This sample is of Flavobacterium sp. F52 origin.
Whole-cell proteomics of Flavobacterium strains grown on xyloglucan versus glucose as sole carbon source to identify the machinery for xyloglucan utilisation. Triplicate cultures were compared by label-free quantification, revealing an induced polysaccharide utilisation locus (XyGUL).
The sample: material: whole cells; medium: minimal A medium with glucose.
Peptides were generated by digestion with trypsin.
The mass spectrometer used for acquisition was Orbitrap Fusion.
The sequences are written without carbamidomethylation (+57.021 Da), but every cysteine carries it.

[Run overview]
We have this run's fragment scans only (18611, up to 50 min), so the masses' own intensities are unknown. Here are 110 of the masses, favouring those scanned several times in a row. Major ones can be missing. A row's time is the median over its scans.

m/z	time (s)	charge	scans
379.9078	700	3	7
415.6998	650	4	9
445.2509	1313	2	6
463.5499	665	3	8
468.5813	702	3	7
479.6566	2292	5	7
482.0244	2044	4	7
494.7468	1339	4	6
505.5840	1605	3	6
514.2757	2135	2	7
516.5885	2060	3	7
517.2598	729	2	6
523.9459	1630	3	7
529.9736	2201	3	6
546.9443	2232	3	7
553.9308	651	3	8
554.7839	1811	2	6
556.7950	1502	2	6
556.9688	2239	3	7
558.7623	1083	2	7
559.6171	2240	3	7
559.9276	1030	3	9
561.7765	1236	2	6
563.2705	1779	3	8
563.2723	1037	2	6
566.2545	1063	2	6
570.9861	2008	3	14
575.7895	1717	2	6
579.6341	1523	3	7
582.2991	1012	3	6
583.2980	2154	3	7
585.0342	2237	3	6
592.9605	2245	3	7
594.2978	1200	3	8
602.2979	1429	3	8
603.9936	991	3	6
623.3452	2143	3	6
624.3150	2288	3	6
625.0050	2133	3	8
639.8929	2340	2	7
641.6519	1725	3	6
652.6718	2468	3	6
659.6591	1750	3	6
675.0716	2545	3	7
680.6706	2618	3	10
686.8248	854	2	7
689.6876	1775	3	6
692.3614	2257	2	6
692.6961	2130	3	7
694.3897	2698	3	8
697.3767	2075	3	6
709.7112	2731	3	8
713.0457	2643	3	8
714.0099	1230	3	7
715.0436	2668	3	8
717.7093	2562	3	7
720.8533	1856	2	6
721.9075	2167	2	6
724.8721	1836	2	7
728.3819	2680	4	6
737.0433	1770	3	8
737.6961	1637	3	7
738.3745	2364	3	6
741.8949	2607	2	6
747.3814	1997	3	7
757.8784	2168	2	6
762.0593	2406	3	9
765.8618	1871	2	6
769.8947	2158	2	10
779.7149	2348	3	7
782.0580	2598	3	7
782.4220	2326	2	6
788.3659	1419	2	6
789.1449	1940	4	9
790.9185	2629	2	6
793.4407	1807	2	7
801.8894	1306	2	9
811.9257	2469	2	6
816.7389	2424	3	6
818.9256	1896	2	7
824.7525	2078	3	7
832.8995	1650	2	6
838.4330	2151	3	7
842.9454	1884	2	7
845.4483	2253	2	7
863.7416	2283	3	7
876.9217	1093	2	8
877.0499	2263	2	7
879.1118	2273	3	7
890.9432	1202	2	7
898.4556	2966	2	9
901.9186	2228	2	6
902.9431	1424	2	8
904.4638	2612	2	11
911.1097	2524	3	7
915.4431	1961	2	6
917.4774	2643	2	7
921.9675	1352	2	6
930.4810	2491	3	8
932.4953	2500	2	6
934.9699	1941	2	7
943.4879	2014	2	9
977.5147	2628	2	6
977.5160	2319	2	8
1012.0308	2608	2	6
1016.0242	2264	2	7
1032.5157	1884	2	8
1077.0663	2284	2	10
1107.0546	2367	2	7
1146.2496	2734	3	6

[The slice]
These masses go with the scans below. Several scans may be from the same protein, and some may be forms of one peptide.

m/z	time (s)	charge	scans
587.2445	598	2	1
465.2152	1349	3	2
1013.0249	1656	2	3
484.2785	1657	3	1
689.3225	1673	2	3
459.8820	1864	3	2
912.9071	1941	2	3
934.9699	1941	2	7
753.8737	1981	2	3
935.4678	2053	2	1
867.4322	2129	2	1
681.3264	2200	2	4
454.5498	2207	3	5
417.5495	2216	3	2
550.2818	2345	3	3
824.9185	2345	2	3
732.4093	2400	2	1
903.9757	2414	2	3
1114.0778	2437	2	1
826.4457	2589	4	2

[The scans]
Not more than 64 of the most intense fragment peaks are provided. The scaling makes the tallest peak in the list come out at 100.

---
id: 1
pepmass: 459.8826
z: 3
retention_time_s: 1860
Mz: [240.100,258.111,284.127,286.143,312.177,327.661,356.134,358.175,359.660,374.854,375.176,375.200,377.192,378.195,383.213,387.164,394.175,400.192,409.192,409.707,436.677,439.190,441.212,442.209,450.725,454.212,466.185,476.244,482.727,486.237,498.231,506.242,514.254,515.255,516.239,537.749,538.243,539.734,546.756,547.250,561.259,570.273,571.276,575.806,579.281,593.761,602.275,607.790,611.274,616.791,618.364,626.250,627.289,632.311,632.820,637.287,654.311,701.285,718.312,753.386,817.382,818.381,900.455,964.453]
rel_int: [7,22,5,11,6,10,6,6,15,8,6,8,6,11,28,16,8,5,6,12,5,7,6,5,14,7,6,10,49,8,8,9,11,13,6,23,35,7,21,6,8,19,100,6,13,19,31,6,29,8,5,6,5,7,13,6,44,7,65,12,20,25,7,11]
Candidate: GVEQFVM[Oxidation]GMAHR
Estimated confidence: 99%
Could also be: none
Peak annotations: y5 571.276 | y6 718.312 | y8^2 482.727 | y6-CH4SO 654.311 | y9-NH3^2 538.243 | b11^2 602.275 | y10^2 611.274 | y3 383.213 | y9^2 546.756 | y7 817.382 | b11-NH3^2 593.761 | y6^2 359.660 | y8-CH4SO^2 450.725 | y10-CH4SO^2 579.281 | y8 964.453 | b3 286.143 | y4 514.254 | y6-CH4SO^2 327.661 | b5 561.259 | internal QFV 375.200 | y6-NH3 701.285 | y8-CH4SO 900.455 | p-NH3^3 454.212 | y7^2 409.192 | y2 312.177 | y7-CH4SO^2 377.192

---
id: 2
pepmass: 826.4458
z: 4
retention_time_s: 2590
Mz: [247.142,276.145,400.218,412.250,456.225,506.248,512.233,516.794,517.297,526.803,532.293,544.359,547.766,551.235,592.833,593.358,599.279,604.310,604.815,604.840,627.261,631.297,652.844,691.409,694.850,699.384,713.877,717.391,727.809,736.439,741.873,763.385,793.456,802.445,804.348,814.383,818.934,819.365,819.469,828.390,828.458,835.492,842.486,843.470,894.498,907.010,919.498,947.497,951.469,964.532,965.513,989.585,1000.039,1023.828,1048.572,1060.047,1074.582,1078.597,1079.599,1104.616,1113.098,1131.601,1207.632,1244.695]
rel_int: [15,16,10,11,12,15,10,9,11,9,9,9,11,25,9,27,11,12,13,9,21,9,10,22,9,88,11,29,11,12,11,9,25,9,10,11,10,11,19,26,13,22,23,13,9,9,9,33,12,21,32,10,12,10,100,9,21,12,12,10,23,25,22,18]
Candidate: GKFGDIVFTIEPADEVDGKVPVGLQFINAVK
Estimated confidence: 90%
Could also be: none
Peak annotations: y20^2 1048.572 | y20^3 699.384 | b9-H2O 947.497 | b9 965.513 | b7 717.391 | y11^2 593.358 | y16^2 842.486 | y21^2 1113.098 | y6 691.409 | b11 1207.632 | internal PADEVD 627.261 | y18^2 964.532 | y7 819.469 | internal VF 247.142 | b11^2 M+1 604.815 | b11^2 604.310 | y19^2 1000.039 | b10 M+1 1079.599 | b10 1078.597 | internal PADEV 512.233 | b12^2 652.844 | y9 989.585 | internal VDGK 400.218 | y17^2 907.010 | y7-NH3 802.445

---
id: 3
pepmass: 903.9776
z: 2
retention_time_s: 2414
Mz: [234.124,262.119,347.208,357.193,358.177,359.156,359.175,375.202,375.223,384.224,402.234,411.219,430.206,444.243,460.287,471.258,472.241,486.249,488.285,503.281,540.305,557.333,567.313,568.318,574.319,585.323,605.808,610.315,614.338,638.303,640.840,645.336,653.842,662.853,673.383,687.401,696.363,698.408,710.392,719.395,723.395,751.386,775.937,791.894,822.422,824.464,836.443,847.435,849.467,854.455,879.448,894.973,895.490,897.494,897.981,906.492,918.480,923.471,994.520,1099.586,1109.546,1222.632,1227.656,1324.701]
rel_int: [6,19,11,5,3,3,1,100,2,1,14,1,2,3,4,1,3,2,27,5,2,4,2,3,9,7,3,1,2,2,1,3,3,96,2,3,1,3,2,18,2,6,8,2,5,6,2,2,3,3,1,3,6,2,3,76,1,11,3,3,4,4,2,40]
Candidate: LLSDGVIDASYVNALEK
Estimated confidence: 90%
Could also be: none
Peak annotations: y5 574.319 | b6 585.323 | a6 557.333 | y10 1109.546 | y11 1222.632 | y9 994.520 | p-H2O^2 894.973 | b7 698.408 | y6 673.383 | y7 836.443 | b6-H2O 567.313 | y16^2 847.435

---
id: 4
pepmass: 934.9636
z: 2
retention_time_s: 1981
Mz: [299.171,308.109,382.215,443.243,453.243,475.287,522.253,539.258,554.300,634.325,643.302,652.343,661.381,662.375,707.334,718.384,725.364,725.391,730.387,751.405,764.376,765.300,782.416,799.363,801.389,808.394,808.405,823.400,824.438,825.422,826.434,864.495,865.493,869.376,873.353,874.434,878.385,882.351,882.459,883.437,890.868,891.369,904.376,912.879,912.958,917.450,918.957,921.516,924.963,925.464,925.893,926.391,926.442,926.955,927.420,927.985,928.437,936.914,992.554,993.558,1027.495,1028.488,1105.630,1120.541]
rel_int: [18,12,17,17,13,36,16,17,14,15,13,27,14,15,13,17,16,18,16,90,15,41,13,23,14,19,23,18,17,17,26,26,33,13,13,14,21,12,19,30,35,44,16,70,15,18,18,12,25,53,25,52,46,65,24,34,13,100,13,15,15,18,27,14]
Candidate: SNHVTIVLGAINNTQSNS
Estimated confidence: 90%
Could also be: none
Peak annotations: b7 751.405 | b11 1105.630 | b6 652.343 | b8 864.495 | b17^2 882.459 | b5 539.258 | b10 M+1 993.558 | b6-H2O 634.325 | b10 992.554 | b9 921.516

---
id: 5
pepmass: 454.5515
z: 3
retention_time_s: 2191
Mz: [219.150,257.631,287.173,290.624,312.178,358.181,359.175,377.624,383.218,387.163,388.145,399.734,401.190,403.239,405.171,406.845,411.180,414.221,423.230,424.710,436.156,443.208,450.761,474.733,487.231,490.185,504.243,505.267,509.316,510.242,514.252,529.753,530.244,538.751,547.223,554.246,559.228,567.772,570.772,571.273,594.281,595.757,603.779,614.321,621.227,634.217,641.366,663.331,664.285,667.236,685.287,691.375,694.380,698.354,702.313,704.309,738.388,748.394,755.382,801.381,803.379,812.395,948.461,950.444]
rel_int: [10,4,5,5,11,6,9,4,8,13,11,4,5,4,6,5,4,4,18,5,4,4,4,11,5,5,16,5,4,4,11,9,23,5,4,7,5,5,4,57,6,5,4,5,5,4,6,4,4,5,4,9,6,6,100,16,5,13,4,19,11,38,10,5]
Compared with scan 1, the neutral mass is about 15.99 Da lighter. Shared peaks include scan 1's y2, y3, y4 and y5. Shifted by that mass, divided by the ion's charge: that scan's b11^2 to 594.281, y6 to 702.313, y7 to 801.381, y7^2 to 401.190, y8 to 948.461.
Candidate: GVEQFVMGMAHR
Estimated confidence: 99%
Could also be: none
Peak annotations: y6 702.313 | y5 571.273 | y9-NH3^2 530.244 | y7 801.381 | internal VEQF 504.243 | y2 312.178 | y4 514.252 | y8^2 474.733 | y8 948.461 | y3 383.218 | y5-NH3 554.246 | b11^2 594.281 | y9^2 538.751 | y7^2 401.190 | y6-NH3 685.287 | y4^2 257.631

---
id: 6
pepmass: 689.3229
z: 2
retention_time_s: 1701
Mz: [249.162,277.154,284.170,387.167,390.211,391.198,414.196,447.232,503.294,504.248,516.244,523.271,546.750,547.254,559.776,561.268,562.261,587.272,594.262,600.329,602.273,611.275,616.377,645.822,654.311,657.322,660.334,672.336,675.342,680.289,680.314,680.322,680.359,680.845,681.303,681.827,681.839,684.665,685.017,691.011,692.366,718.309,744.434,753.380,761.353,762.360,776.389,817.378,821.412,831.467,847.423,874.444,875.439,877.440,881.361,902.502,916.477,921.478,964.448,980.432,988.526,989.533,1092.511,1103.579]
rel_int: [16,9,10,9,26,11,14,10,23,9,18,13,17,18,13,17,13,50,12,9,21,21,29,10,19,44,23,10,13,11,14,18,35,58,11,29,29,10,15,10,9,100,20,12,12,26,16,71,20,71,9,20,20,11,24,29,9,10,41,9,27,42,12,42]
The same neutral mass as scan 1, in a different charge state, but 3 min earlier. A modification may sit on another residue here, which would move the fragments between the two sites. The peaks in common include scan 1's b5, b11^2, y6, y7, y8, y9^2 and y10^2.
Candidate: GVEQFVMGM[Oxidation]AHR
Estimated confidence: 99%
Could also be: none
Peak annotations: y6 718.309 | y7 817.378 | y5 587.272 | p-CH4SO^2 657.322 | y8 964.448 | b6 660.334 | y10^2 611.275 | b11^2 602.273 | y6-CH4SO 654.311 | p-H2O^2 680.322 | y9^2 M+1 547.254 | b5 561.268 | y9^2 546.750 | b4 414.196 | y5-CH4SO 523.271 | y7-CH4SO 753.380 | y9 1092.511 | internal VEQF 504.248

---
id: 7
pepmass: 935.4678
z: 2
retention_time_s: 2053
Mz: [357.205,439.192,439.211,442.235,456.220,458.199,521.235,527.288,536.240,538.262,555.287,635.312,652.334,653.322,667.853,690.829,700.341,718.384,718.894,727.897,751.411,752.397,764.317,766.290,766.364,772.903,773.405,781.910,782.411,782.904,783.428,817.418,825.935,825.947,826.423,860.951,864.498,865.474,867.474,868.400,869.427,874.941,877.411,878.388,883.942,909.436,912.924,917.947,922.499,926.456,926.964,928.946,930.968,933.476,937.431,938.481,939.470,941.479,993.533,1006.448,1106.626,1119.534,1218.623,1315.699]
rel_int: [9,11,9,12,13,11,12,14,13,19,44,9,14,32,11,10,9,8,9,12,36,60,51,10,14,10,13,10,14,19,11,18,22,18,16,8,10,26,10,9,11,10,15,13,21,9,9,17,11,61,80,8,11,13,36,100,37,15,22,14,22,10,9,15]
Candidate: SN[Deamidated]HVTIVLGAINNTQSNS
Estimated confidence: 90%
Could also be: none
Peak annotations: p-NH3^2 926.964 | p-H2O^2 926.456 | b7 752.397 | y7 764.317 | b6 653.322 | b8 865.474 | b16^2 825.935 | b10 993.533 | b11 1106.626 | b16-NH3^2 817.418 | y8 877.411 | b15^2 782.411 | y5 536.240 | b15-H2O^2 773.405 | internal NNTQ 458.199 | b13^2 667.853 | b4 439.192 | b9 922.499 | b6-H2O 635.312 | b14^2 718.384

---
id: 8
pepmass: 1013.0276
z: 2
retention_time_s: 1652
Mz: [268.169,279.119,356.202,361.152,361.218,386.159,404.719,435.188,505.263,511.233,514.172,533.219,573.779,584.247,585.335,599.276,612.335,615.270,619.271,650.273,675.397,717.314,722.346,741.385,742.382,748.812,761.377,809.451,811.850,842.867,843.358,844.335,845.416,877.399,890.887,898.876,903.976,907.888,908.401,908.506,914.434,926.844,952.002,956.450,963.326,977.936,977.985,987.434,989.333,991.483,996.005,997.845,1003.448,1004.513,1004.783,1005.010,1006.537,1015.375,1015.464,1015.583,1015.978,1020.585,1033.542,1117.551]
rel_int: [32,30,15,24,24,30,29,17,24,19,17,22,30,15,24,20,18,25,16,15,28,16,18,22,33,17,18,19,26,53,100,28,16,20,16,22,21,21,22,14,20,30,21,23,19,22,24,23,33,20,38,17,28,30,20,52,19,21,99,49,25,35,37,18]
Candidate: RSNHVTIVLGAINNTQSNS
Estimated confidence: 60%
Could also be: none
Peak annotations: p-NH3^2 M+1 1005.010 | b9 1020.585 | p-NH3^2 1004.513 | y10-H2O 987.434 | b18-NH3^2 952.002 | y8 877.399 | y4 435.188 | y6 650.273

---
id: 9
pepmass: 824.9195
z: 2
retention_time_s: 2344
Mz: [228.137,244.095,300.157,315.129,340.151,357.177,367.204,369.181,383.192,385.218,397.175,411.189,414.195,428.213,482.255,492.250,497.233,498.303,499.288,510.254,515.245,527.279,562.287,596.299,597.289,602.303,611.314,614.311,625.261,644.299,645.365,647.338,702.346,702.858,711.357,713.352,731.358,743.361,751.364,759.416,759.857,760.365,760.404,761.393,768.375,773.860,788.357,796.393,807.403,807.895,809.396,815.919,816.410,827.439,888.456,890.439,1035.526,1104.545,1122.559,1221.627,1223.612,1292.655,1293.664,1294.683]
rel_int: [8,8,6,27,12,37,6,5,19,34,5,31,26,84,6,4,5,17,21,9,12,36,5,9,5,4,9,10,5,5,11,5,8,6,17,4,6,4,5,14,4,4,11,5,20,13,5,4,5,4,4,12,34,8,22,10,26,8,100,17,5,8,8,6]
Candidate: LNEAVSFENFLHTK
Estimated confidence: 99%
Could also be: none
Peak annotations: y9 1122.559 | b4 428.213 | b3 357.177 | b5 527.279 | y3 385.218 | p-NH3^2 816.410 | b4-NH3 411.189 | internal NEA 315.129 | y8 1035.526 | internal NEAV 414.195 | y7 888.456 | a5 499.288 | y13^2 768.375 | y12^2 711.357 | y10 1221.627 | y4 498.303 | y6 759.416 | p-H2O^2 815.919 | b3-NH3 340.151 | y5 645.365 | b6 614.311 | b8 890.439 | y10^2 611.314 | b6-H2O 596.299 | b5-NH3 510.254 | y11 M+1 1293.664 | b2 228.137 | y9-H2O 1104.545 | y11 1292.655 | y12-H2O^2 702.346 | internal NE 244.095 | internal EAV 300.157 | y3-H2O 367.204 | b6-NH3 597.289 | b7 761.393 | b7-H2O 743.361 | y10-H2O^2 602.303 | y13-NH3^2 M+1 760.365 | y13-NH3^2 759.857

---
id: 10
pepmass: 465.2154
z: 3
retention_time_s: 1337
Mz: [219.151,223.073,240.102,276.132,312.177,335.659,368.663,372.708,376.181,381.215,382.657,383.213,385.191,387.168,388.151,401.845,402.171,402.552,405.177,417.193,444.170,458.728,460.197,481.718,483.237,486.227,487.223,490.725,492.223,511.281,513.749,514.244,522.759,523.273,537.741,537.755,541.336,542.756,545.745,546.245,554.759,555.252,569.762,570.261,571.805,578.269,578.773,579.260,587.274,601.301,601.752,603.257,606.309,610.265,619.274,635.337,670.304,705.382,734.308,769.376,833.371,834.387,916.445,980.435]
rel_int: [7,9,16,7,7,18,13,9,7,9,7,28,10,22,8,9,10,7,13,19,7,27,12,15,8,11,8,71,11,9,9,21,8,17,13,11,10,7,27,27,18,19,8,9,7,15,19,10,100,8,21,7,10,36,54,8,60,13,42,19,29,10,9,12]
Relative to scan 6, the neutral mass is about 15.99 Da heavier. Recurring here: that scan's y5. Shifted by that mass, divided by the ion's charge: that scan's b11^2 to 610.265, y6 to 734.308, y7 to 833.371, y8 to 980.435, y9^2 to 554.759.
Candidate: GVEQFVM[Oxidation]GM[Oxidation]AHR
Estimated confidence: 99%
Could also be: none
Peak annotations: y5 587.274 | y8^2 490.725 | y6-CH4SO 670.304 | y10^2 619.274 | y6 734.308 | b11^2 610.265 | y7 833.371 | y3 383.213 | y9-NH3^2 546.245 | y8-CH4SO^2 458.728 | internal EQF-H2O 387.168 | b11-NH3^2 601.752 | y7-CH4SO 769.376 | y7^2 417.193 | y9^2 554.759 | y5-CH4SO 523.273 | internal EQF 405.177 | y8 980.435 | y7-CH4SO^2 385.191 | y8-CH4SO 916.445 | y9-CH4SO^2 522.759 | internal QF 276.132 | y2 312.177

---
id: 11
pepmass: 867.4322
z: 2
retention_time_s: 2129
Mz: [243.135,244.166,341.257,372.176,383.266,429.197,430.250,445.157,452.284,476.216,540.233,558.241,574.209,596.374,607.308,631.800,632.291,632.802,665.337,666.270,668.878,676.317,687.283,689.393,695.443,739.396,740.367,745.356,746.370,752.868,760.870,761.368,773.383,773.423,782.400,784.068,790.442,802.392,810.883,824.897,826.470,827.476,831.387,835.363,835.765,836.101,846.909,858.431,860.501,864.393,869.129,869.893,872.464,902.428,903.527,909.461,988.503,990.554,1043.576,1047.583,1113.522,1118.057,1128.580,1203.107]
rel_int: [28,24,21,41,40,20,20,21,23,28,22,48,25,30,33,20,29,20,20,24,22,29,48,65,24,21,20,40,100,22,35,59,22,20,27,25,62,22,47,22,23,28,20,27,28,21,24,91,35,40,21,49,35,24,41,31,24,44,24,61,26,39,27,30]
Candidate: IEEGEEGSLTFLANPK
Estimated confidence: 99%
Could also be: none
Peak annotations: y14^2 746.370 | p-H2O^2 858.431 | y6 689.393 | y7 790.442 | y10 1047.583 | b6 687.283 | b5 558.241 | y15^2 810.883 | y9 990.554 | b3 372.176 | y8 903.527 | b2 243.135 | y2 244.166 | b5-H2O 540.233 | internal EEGE 445.157 | b4 429.197 | y7-NH3 773.423

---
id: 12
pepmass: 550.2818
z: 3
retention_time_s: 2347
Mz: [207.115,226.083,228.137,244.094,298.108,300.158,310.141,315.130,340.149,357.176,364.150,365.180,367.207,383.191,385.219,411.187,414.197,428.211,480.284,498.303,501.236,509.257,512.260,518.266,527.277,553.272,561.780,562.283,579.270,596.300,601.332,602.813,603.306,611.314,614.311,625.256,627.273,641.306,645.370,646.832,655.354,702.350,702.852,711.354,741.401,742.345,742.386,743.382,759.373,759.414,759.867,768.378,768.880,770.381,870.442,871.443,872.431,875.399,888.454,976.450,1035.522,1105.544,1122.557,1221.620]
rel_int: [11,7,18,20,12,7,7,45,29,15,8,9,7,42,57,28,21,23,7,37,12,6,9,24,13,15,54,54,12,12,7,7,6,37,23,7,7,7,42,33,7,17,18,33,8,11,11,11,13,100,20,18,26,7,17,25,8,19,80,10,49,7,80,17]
The same neutral mass as scan 9, in a different charge state and at about the same time. Recurring here: scan 9's y6, y7, y8, y9, y10, y10^2, y12^2 and y13^2.
Candidate: LNEAVSFENFLHTK
Estimated confidence: 99%
Could also be: none
Peak annotations: y6 759.414 | y9 1122.557 | y7 888.454 | y3 385.219 | y9^2 M+1 562.283 | y9^2 561.780 | y8 1035.522 | internal NEA 315.130 | y5 645.370 | y4 498.303 | y10^2 611.314 | y11^2 646.832 | y12^2 711.354 | b3-NH3 340.149 | b4-NH3 411.187 | y13^2 M+1 768.880 | y8^2 518.266 | b6 614.311 | b4 428.211 | internal NEAV 414.197 | y13-NH3^2 759.867 | internal NE 244.094 | y13^2 768.378 | b2 228.137 | y12-H2O^2 M+1 702.852 | y12-H2O^2 702.350 | y10 1221.620 | y7-H2O 870.442 | y9-NH3^2 553.272 | b3 357.176 | y13-H2O^2 759.373 | b5 527.277 | b6-H2O 596.300 | y6-NH3 742.386 | internal NFLH 512.260 | internal SFE 364.150 | y6-H2O 741.401 | internal NE-H2O 226.083 | y3-H2O 367.207 | y4-H2O 480.284 | y8-H2O^2 509.257

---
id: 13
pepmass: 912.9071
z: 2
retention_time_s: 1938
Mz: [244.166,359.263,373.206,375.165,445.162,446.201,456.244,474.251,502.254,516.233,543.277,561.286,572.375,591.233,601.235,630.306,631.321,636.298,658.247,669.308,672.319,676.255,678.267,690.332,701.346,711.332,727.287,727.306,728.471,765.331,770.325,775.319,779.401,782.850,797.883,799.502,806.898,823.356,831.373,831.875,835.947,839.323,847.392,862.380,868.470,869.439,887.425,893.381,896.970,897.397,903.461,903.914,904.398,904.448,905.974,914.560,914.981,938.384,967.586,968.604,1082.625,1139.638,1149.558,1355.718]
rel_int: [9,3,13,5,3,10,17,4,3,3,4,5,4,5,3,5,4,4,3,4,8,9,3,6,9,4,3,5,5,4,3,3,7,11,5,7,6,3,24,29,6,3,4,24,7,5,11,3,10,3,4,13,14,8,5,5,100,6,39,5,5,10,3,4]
Candidate: YPNADDYVWAQEEPK
Estimated confidence: 99%
Could also be: none
Peak annotations: y14^2 M+1 831.875 | y14^2 831.373 | p-NH3^2 904.398 | y3 373.206 | p-H2O^2 903.914 | y7 887.425 | y13^2 782.850 | b4 446.201 | y6 701.346 | y2 244.166 | b6 676.255 | b8 938.384 | b3 375.165 | y5 630.306 | y4 502.254 | b7 839.323 | y9 1149.558 | b6-H2O 658.247

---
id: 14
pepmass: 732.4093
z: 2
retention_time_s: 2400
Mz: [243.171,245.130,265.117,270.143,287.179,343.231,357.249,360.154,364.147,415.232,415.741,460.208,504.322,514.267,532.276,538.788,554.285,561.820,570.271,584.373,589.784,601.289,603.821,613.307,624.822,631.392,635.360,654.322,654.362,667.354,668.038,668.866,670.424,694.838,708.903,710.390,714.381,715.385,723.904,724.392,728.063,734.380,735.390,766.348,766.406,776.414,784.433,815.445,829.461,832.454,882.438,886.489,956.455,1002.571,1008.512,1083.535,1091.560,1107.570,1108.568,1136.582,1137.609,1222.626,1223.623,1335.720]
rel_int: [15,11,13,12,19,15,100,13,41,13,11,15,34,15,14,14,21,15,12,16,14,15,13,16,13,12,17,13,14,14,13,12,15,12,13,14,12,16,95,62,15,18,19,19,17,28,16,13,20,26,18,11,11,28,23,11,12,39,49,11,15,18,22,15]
Candidate: KLTLQNMMFPLK
Estimated confidence: 99%
Could also be: none
Peak annotations: y3 357.249 | p-NH3^2 723.904 | b9 M+1 1108.568 | b9 1107.570 | y4 504.322 | y8 1008.512 | y10 M+1 1223.623 | b9^2 554.285 | b7 829.461 | y10 1222.626 | y5 635.360 | y6 766.406 | b5 584.373 | y11 1335.720 | y2-NH3 243.171 | b3 343.231 | b7^2 415.232

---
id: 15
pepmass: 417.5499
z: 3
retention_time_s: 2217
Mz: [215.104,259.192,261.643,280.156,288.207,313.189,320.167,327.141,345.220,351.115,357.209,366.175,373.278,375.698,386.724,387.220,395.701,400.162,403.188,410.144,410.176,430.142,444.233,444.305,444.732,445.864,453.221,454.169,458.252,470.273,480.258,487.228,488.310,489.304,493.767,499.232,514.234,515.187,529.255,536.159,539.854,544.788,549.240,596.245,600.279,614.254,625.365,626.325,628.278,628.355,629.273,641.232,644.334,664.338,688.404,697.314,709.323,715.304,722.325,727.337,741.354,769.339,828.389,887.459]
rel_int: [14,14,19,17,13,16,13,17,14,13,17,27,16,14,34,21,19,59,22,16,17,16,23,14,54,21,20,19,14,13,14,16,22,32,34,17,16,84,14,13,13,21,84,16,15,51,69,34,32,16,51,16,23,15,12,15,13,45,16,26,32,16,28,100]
Candidate: YTVDFHDILK
Estimated confidence: 99%
Could also be: none
Peak annotations: y7 887.459 | internal DFHD 515.187 | y5 625.365 | internal DFH 400.162 | y8^2 493.767 | y6^2 386.724 | internal HDI 366.175 | y7^2 444.233 | y4 488.310 | internal VDFH 499.232 | y5^2 313.189 | y3 373.278 | b8-H2O^2 487.228

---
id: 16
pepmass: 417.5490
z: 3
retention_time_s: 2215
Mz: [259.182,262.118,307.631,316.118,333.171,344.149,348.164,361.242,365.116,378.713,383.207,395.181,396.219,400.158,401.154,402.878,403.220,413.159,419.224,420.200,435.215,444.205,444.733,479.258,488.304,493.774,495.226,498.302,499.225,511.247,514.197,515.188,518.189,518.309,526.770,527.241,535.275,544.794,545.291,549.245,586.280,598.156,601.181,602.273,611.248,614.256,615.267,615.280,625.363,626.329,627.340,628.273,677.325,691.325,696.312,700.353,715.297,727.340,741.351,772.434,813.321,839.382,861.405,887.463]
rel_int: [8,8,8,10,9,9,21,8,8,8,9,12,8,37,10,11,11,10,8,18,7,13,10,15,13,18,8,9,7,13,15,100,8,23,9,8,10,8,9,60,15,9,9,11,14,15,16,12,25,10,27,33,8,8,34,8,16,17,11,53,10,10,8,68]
Same precursor as scan 15 and at about the same time. The peaks in common include scan 15's y4, y5, y7 and y8^2.
Candidate: YTVDFHDILK
Estimated confidence: 98%
Could also be: none
Peak annotations: y7 887.463 | y6 772.434 | y5 625.363 | y8^2 493.774 | y4 488.304

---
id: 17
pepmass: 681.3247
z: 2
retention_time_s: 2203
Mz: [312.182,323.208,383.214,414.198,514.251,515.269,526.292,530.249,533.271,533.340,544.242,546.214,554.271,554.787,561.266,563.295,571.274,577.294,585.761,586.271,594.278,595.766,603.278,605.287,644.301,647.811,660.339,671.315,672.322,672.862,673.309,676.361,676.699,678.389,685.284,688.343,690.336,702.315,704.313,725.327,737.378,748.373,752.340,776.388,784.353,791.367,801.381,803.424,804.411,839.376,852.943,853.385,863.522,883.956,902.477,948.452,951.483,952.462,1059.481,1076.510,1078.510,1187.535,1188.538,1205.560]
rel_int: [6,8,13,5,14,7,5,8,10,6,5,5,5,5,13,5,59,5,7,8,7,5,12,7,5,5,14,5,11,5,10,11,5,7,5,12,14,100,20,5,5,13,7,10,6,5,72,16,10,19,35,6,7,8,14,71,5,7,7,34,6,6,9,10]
The same neutral mass as scan 5, at another charge and at about the same time. Shared peaks include that scan's b11^2, y2, y3, y4, y5, y6, y7 and y8.
Candidate: GVEQFVMGMAHR
Estimated confidence: 99%
Could also be: none
Peak annotations: y6 702.315 | y7 801.381 | y8 948.452 | y5 571.274 | y9 1076.510 | y4 514.251 | b6 660.339 | y3 383.214 | b5 561.266 | y10^2 603.278 | p-H2O^2 672.322 | a5 533.271 | y10 1205.560 | y10-NH3 1188.538 | y9-NH3^2 530.249 | b11-NH3^2 585.761 | b11^2 594.278 | y9-NH3 1059.481 | y7-NH3 784.353 | b11 1187.535 | y2 312.182 | y6-NH3 685.284 | b5-NH3 544.242 | b7 791.367 | b4 414.198 | y11-NH3^2 644.301

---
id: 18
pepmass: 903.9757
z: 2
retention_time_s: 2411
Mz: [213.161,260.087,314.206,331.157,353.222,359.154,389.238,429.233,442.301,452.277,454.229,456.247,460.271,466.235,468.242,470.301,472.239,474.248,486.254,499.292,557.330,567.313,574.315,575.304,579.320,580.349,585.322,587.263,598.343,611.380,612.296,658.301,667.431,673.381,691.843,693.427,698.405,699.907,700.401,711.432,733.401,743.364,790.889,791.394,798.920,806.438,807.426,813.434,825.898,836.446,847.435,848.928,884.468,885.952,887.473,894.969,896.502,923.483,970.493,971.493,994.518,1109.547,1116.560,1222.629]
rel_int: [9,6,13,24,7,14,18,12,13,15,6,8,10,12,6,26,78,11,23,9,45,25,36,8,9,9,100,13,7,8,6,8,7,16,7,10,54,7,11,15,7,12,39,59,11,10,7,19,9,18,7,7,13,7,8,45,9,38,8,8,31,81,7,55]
The same precursor as scan 3 and at about the same time. Recurring here: scan 3's b7, y5, y6, y7, y9, y10, y11 and y16^2.
Candidate: LLSDGVIDASYVNALEK
Estimated confidence: 99%
Could also be: none
Peak annotations: b6 585.322 | y10 1109.547 | y15^2 M+1 791.394 | y11 1222.629 | b7 698.405 | p-H2O^2 894.969 | a6 557.330 | y15^2 790.889 | y8 923.483 | y5 574.315 | y9 994.518 | b6-H2O 567.313 | b5 486.254 | b8 813.434 | y3 389.238 | y7 836.446 | y6 673.381 | internal SDGV 359.154 | b9 884.468 | b3 314.206 | b4 429.233 | y4 460.271 | internal VI 213.161 | b10 971.493 | b11-H2O 1116.560 | y16^2 847.435 | b5-H2O 468.242 | internal SDG 260.087

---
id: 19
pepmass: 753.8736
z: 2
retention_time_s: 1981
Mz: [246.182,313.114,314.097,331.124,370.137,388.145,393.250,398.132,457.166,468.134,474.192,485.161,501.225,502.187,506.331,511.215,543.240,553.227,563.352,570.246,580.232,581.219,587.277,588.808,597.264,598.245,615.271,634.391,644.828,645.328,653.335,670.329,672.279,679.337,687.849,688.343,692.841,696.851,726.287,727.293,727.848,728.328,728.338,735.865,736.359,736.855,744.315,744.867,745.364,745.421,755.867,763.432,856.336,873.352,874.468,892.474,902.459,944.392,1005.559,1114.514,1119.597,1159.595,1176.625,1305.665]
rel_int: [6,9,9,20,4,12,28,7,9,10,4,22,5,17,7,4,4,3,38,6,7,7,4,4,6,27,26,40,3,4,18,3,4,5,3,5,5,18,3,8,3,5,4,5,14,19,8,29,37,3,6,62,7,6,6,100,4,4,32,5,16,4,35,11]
Candidate: NSEGNLEEAGLFVK
Estimated confidence: 99%
Could also be: none
Peak annotations: y8 892.474 | y7 763.432 | y6 634.391 | y5 563.352 | p-NH3^2 745.364 | y11 1176.625 | y9 1005.559 | p-H2O^2 744.867 | y3 393.250 | b6-NH3 598.245 | b6 615.271 | b5-NH3 485.161 | b3 331.124 | y13^2 696.851 | y12^2 653.335 | b5 502.187 | y10 1119.597 | b4 388.145 | y12 1305.665 | b3-NH3 314.097 | b3-H2O 313.114 | b7-NH3 727.293 | b7 744.315 | b8-NH3 856.336 | y4 506.331 | y2 246.182 | y8-H2O 874.468 | b6-H2O 597.264 | b8 873.352 | y13-NH3^2 688.343 | y11-NH3 1159.595 | y12-NH3^2 M+1 645.328 | a5 474.192 | b4-H2O 370.137 | a6 587.277 | b9 944.392 | y12-NH3^2 644.828 | y7-H2O 745.421 | y13-H2O^2 687.849

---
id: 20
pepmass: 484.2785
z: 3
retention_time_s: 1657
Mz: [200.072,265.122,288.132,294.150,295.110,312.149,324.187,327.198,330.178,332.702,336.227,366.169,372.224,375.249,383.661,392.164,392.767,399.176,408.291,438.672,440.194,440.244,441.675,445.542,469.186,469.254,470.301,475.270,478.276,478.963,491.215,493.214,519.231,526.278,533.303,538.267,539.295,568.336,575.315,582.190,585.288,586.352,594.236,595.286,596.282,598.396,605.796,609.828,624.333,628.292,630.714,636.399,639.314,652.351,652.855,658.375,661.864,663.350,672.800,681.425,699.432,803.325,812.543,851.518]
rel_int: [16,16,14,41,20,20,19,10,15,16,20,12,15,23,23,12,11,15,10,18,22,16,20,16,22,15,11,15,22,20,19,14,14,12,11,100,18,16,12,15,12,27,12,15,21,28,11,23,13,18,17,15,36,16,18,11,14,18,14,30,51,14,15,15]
Candidate: KKDLTIITPFM[Oxidation]K
Estimated confidence: 90%
Could also be: none
Peak annotations: y4 538.267 | b6 699.432 | y2 294.150 | y5 639.314 | b6-H2O 681.425 | b5 586.352 | p-H2O^3 478.276 | b11^2 652.855 | b5-H2O 568.336 | b3 372.224 | y11^2 661.864 | y5-CH4SO 575.315 | internal PFM[Oxidation] 392.164

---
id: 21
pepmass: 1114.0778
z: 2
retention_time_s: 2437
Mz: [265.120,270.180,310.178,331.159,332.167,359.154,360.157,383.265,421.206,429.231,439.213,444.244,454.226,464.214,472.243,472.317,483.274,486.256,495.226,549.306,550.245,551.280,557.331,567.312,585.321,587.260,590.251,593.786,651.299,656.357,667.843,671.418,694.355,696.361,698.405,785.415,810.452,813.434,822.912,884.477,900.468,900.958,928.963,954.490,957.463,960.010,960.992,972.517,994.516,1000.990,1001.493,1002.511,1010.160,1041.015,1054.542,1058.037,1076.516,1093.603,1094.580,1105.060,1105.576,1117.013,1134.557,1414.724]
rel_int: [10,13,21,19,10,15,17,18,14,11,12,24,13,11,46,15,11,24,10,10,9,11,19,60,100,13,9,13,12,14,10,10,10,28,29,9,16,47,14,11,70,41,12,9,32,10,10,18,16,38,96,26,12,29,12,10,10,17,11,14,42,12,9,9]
Relative to scan 3, this peptide measures about 420.20 Da heavier. Shared peaks include scan 3's b6 and b7. Shifted by that mass: that scan's y5 to 994.516 (y8 here), y6 to 1093.603 (y9 here), y9 to 1414.724 (y12 here).
Candidate: LLSDGVIDASYVNALEKQ[Deamidated]YK
Estimated confidence: 99%
Could also be: none
Peak annotations: b6 585.321 | y4 567.312 | b8 813.434 | p-NH3^2 1105.576 | y18^2 1000.990 | y17^2 957.463 | b19^2 1041.015 | b7 698.405 | y5 696.361 | b5 486.256 | y2 310.178 | a6 557.331 | y9 1093.603 | y8 994.516 | internal SDGV 359.154 | p-H2O^2 1105.060 | y3-H2O 421.206 | internal GVI 270.180 | y3 439.213 | b9 884.477 | b4 429.231 | internal SYVN 464.214 | internal EKQ[Deamidated]Y 550.245 | b11 1134.557 | y12 1414.724

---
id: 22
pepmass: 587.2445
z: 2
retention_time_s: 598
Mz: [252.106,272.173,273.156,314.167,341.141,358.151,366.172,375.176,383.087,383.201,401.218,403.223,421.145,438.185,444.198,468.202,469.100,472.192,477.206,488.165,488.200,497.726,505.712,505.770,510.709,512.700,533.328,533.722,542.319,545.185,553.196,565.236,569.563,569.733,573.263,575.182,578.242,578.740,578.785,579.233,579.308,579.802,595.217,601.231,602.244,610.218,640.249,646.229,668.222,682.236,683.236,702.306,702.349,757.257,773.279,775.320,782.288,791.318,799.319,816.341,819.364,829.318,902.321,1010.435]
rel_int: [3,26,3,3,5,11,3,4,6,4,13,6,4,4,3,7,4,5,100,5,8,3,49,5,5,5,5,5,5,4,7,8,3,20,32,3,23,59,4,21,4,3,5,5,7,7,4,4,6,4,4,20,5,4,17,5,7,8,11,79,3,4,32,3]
Candidate: YGHNEGDEPR
Estimated confidence: 90%
Could also be: none
Peak annotations: y8^2 477.206 | y7 816.341 | p-NH3^2 578.740 | y9^2 505.712 | y5 573.263 | b8 902.321 | y2 272.173 | p-H2O^2 578.242 | y6 702.306 | b7 773.279 | y3 401.218 | b3 358.151 | y7-NH3 799.319 | y8-H2O^2 468.202 | b5 601.231 | b4 472.192 | y3-H2O 383.201 | b6-H2O 640.249 | internal HN 252.106 | y9 1010.435 | a4 444.198

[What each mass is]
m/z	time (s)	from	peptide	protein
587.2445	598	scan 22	YGHNEGDEPR	oxoglutarate dehydrogenase (succinyl-transferring) (A0A444W2E9)
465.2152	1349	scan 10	GVEQFVM[Oxidation]GM[Oxidation]AHR	oxoglutarate dehydrogenase (succinyl-transferring) (A0A444W2E9)
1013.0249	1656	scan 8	RSNHVTIVLGAINNTQSNS (uncertain)	rplV, if the peptide is right
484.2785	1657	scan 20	KKDLTIITPFM[Oxidation]K	oxoglutarate dehydrogenase (succinyl-transferring) (A0A444W2E9)
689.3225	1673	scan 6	GVEQFVMGM[Oxidation]AHR	oxoglutarate dehydrogenase (succinyl-transferring) (A0A444W2E9)
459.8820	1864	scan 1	GVEQFVM[Oxidation]GMAHR	oxoglutarate dehydrogenase (succinyl-transferring) (A0A444W2E9)
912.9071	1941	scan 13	YPNADDYVWAQEEPK	oxoglutarate dehydrogenase (succinyl-transferring) (A0A444W2E9)
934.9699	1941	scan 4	SNHVTIVLGAINNTQSNS	rplV
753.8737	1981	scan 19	NSEGNLEEAGLFVK	rplV
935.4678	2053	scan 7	SN[Deamidated]HVTIVLGAINNTQSNS	rplV
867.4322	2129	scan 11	IEEGEEGSLTFLANPK	-
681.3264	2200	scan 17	GVEQFVMGMAHR	oxoglutarate dehydrogenase (succinyl-transferring) (A0A444W2E9)
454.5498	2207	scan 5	GVEQFVMGMAHR	oxoglutarate dehydrogenase (succinyl-transferring) (A0A444W2E9)
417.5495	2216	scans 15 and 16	YTVDFHDILK	-
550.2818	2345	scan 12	LNEAVSFENFLHTK	oxoglutarate dehydrogenase (succinyl-transferring) (A0A444W2E9)
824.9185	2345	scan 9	LNEAVSFENFLHTK	oxoglutarate dehydrogenase (succinyl-transferring) (A0A444W2E9)
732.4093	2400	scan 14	KLTLQNMMFPLK	-
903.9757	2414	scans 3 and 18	LLSDGVIDASYVNALEK	oxoglutarate dehydrogenase (succinyl-transferring) (A0A444W2E9)
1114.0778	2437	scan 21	LLSDGVIDASYVNALEKQ[Deamidated]YK	oxoglutarate dehydrogenase (succinyl-transferring) (A0A444W2E9)
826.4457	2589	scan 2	GKFGDIVFTIEPADEVDGKVPVGLQFINAVK	-

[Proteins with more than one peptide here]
- Scans 1, 3, 5, 6, 9, 10, 12, 13, 17, 18, 20, 21 and 22: 7 peptides of oxoglutarate dehydrogenase (succinyl-transferring) (NU08_0831, A0A444W2E9, Flavobacterium anhuiense). These scans cover residues 195-208, 238-249, 447-456, 480-499, 511-522 and 857-871 of its 925 residues.
- Scans 4, 7 and 19: 2 peptides of Large ribosomal subunit protein uL22 (rplV, A0A1G5J6Y2, Flavobacterium anhuiense). These scans cover residues 79-92 and 120-137 of its 137 residues. Scan 8 may belong here too.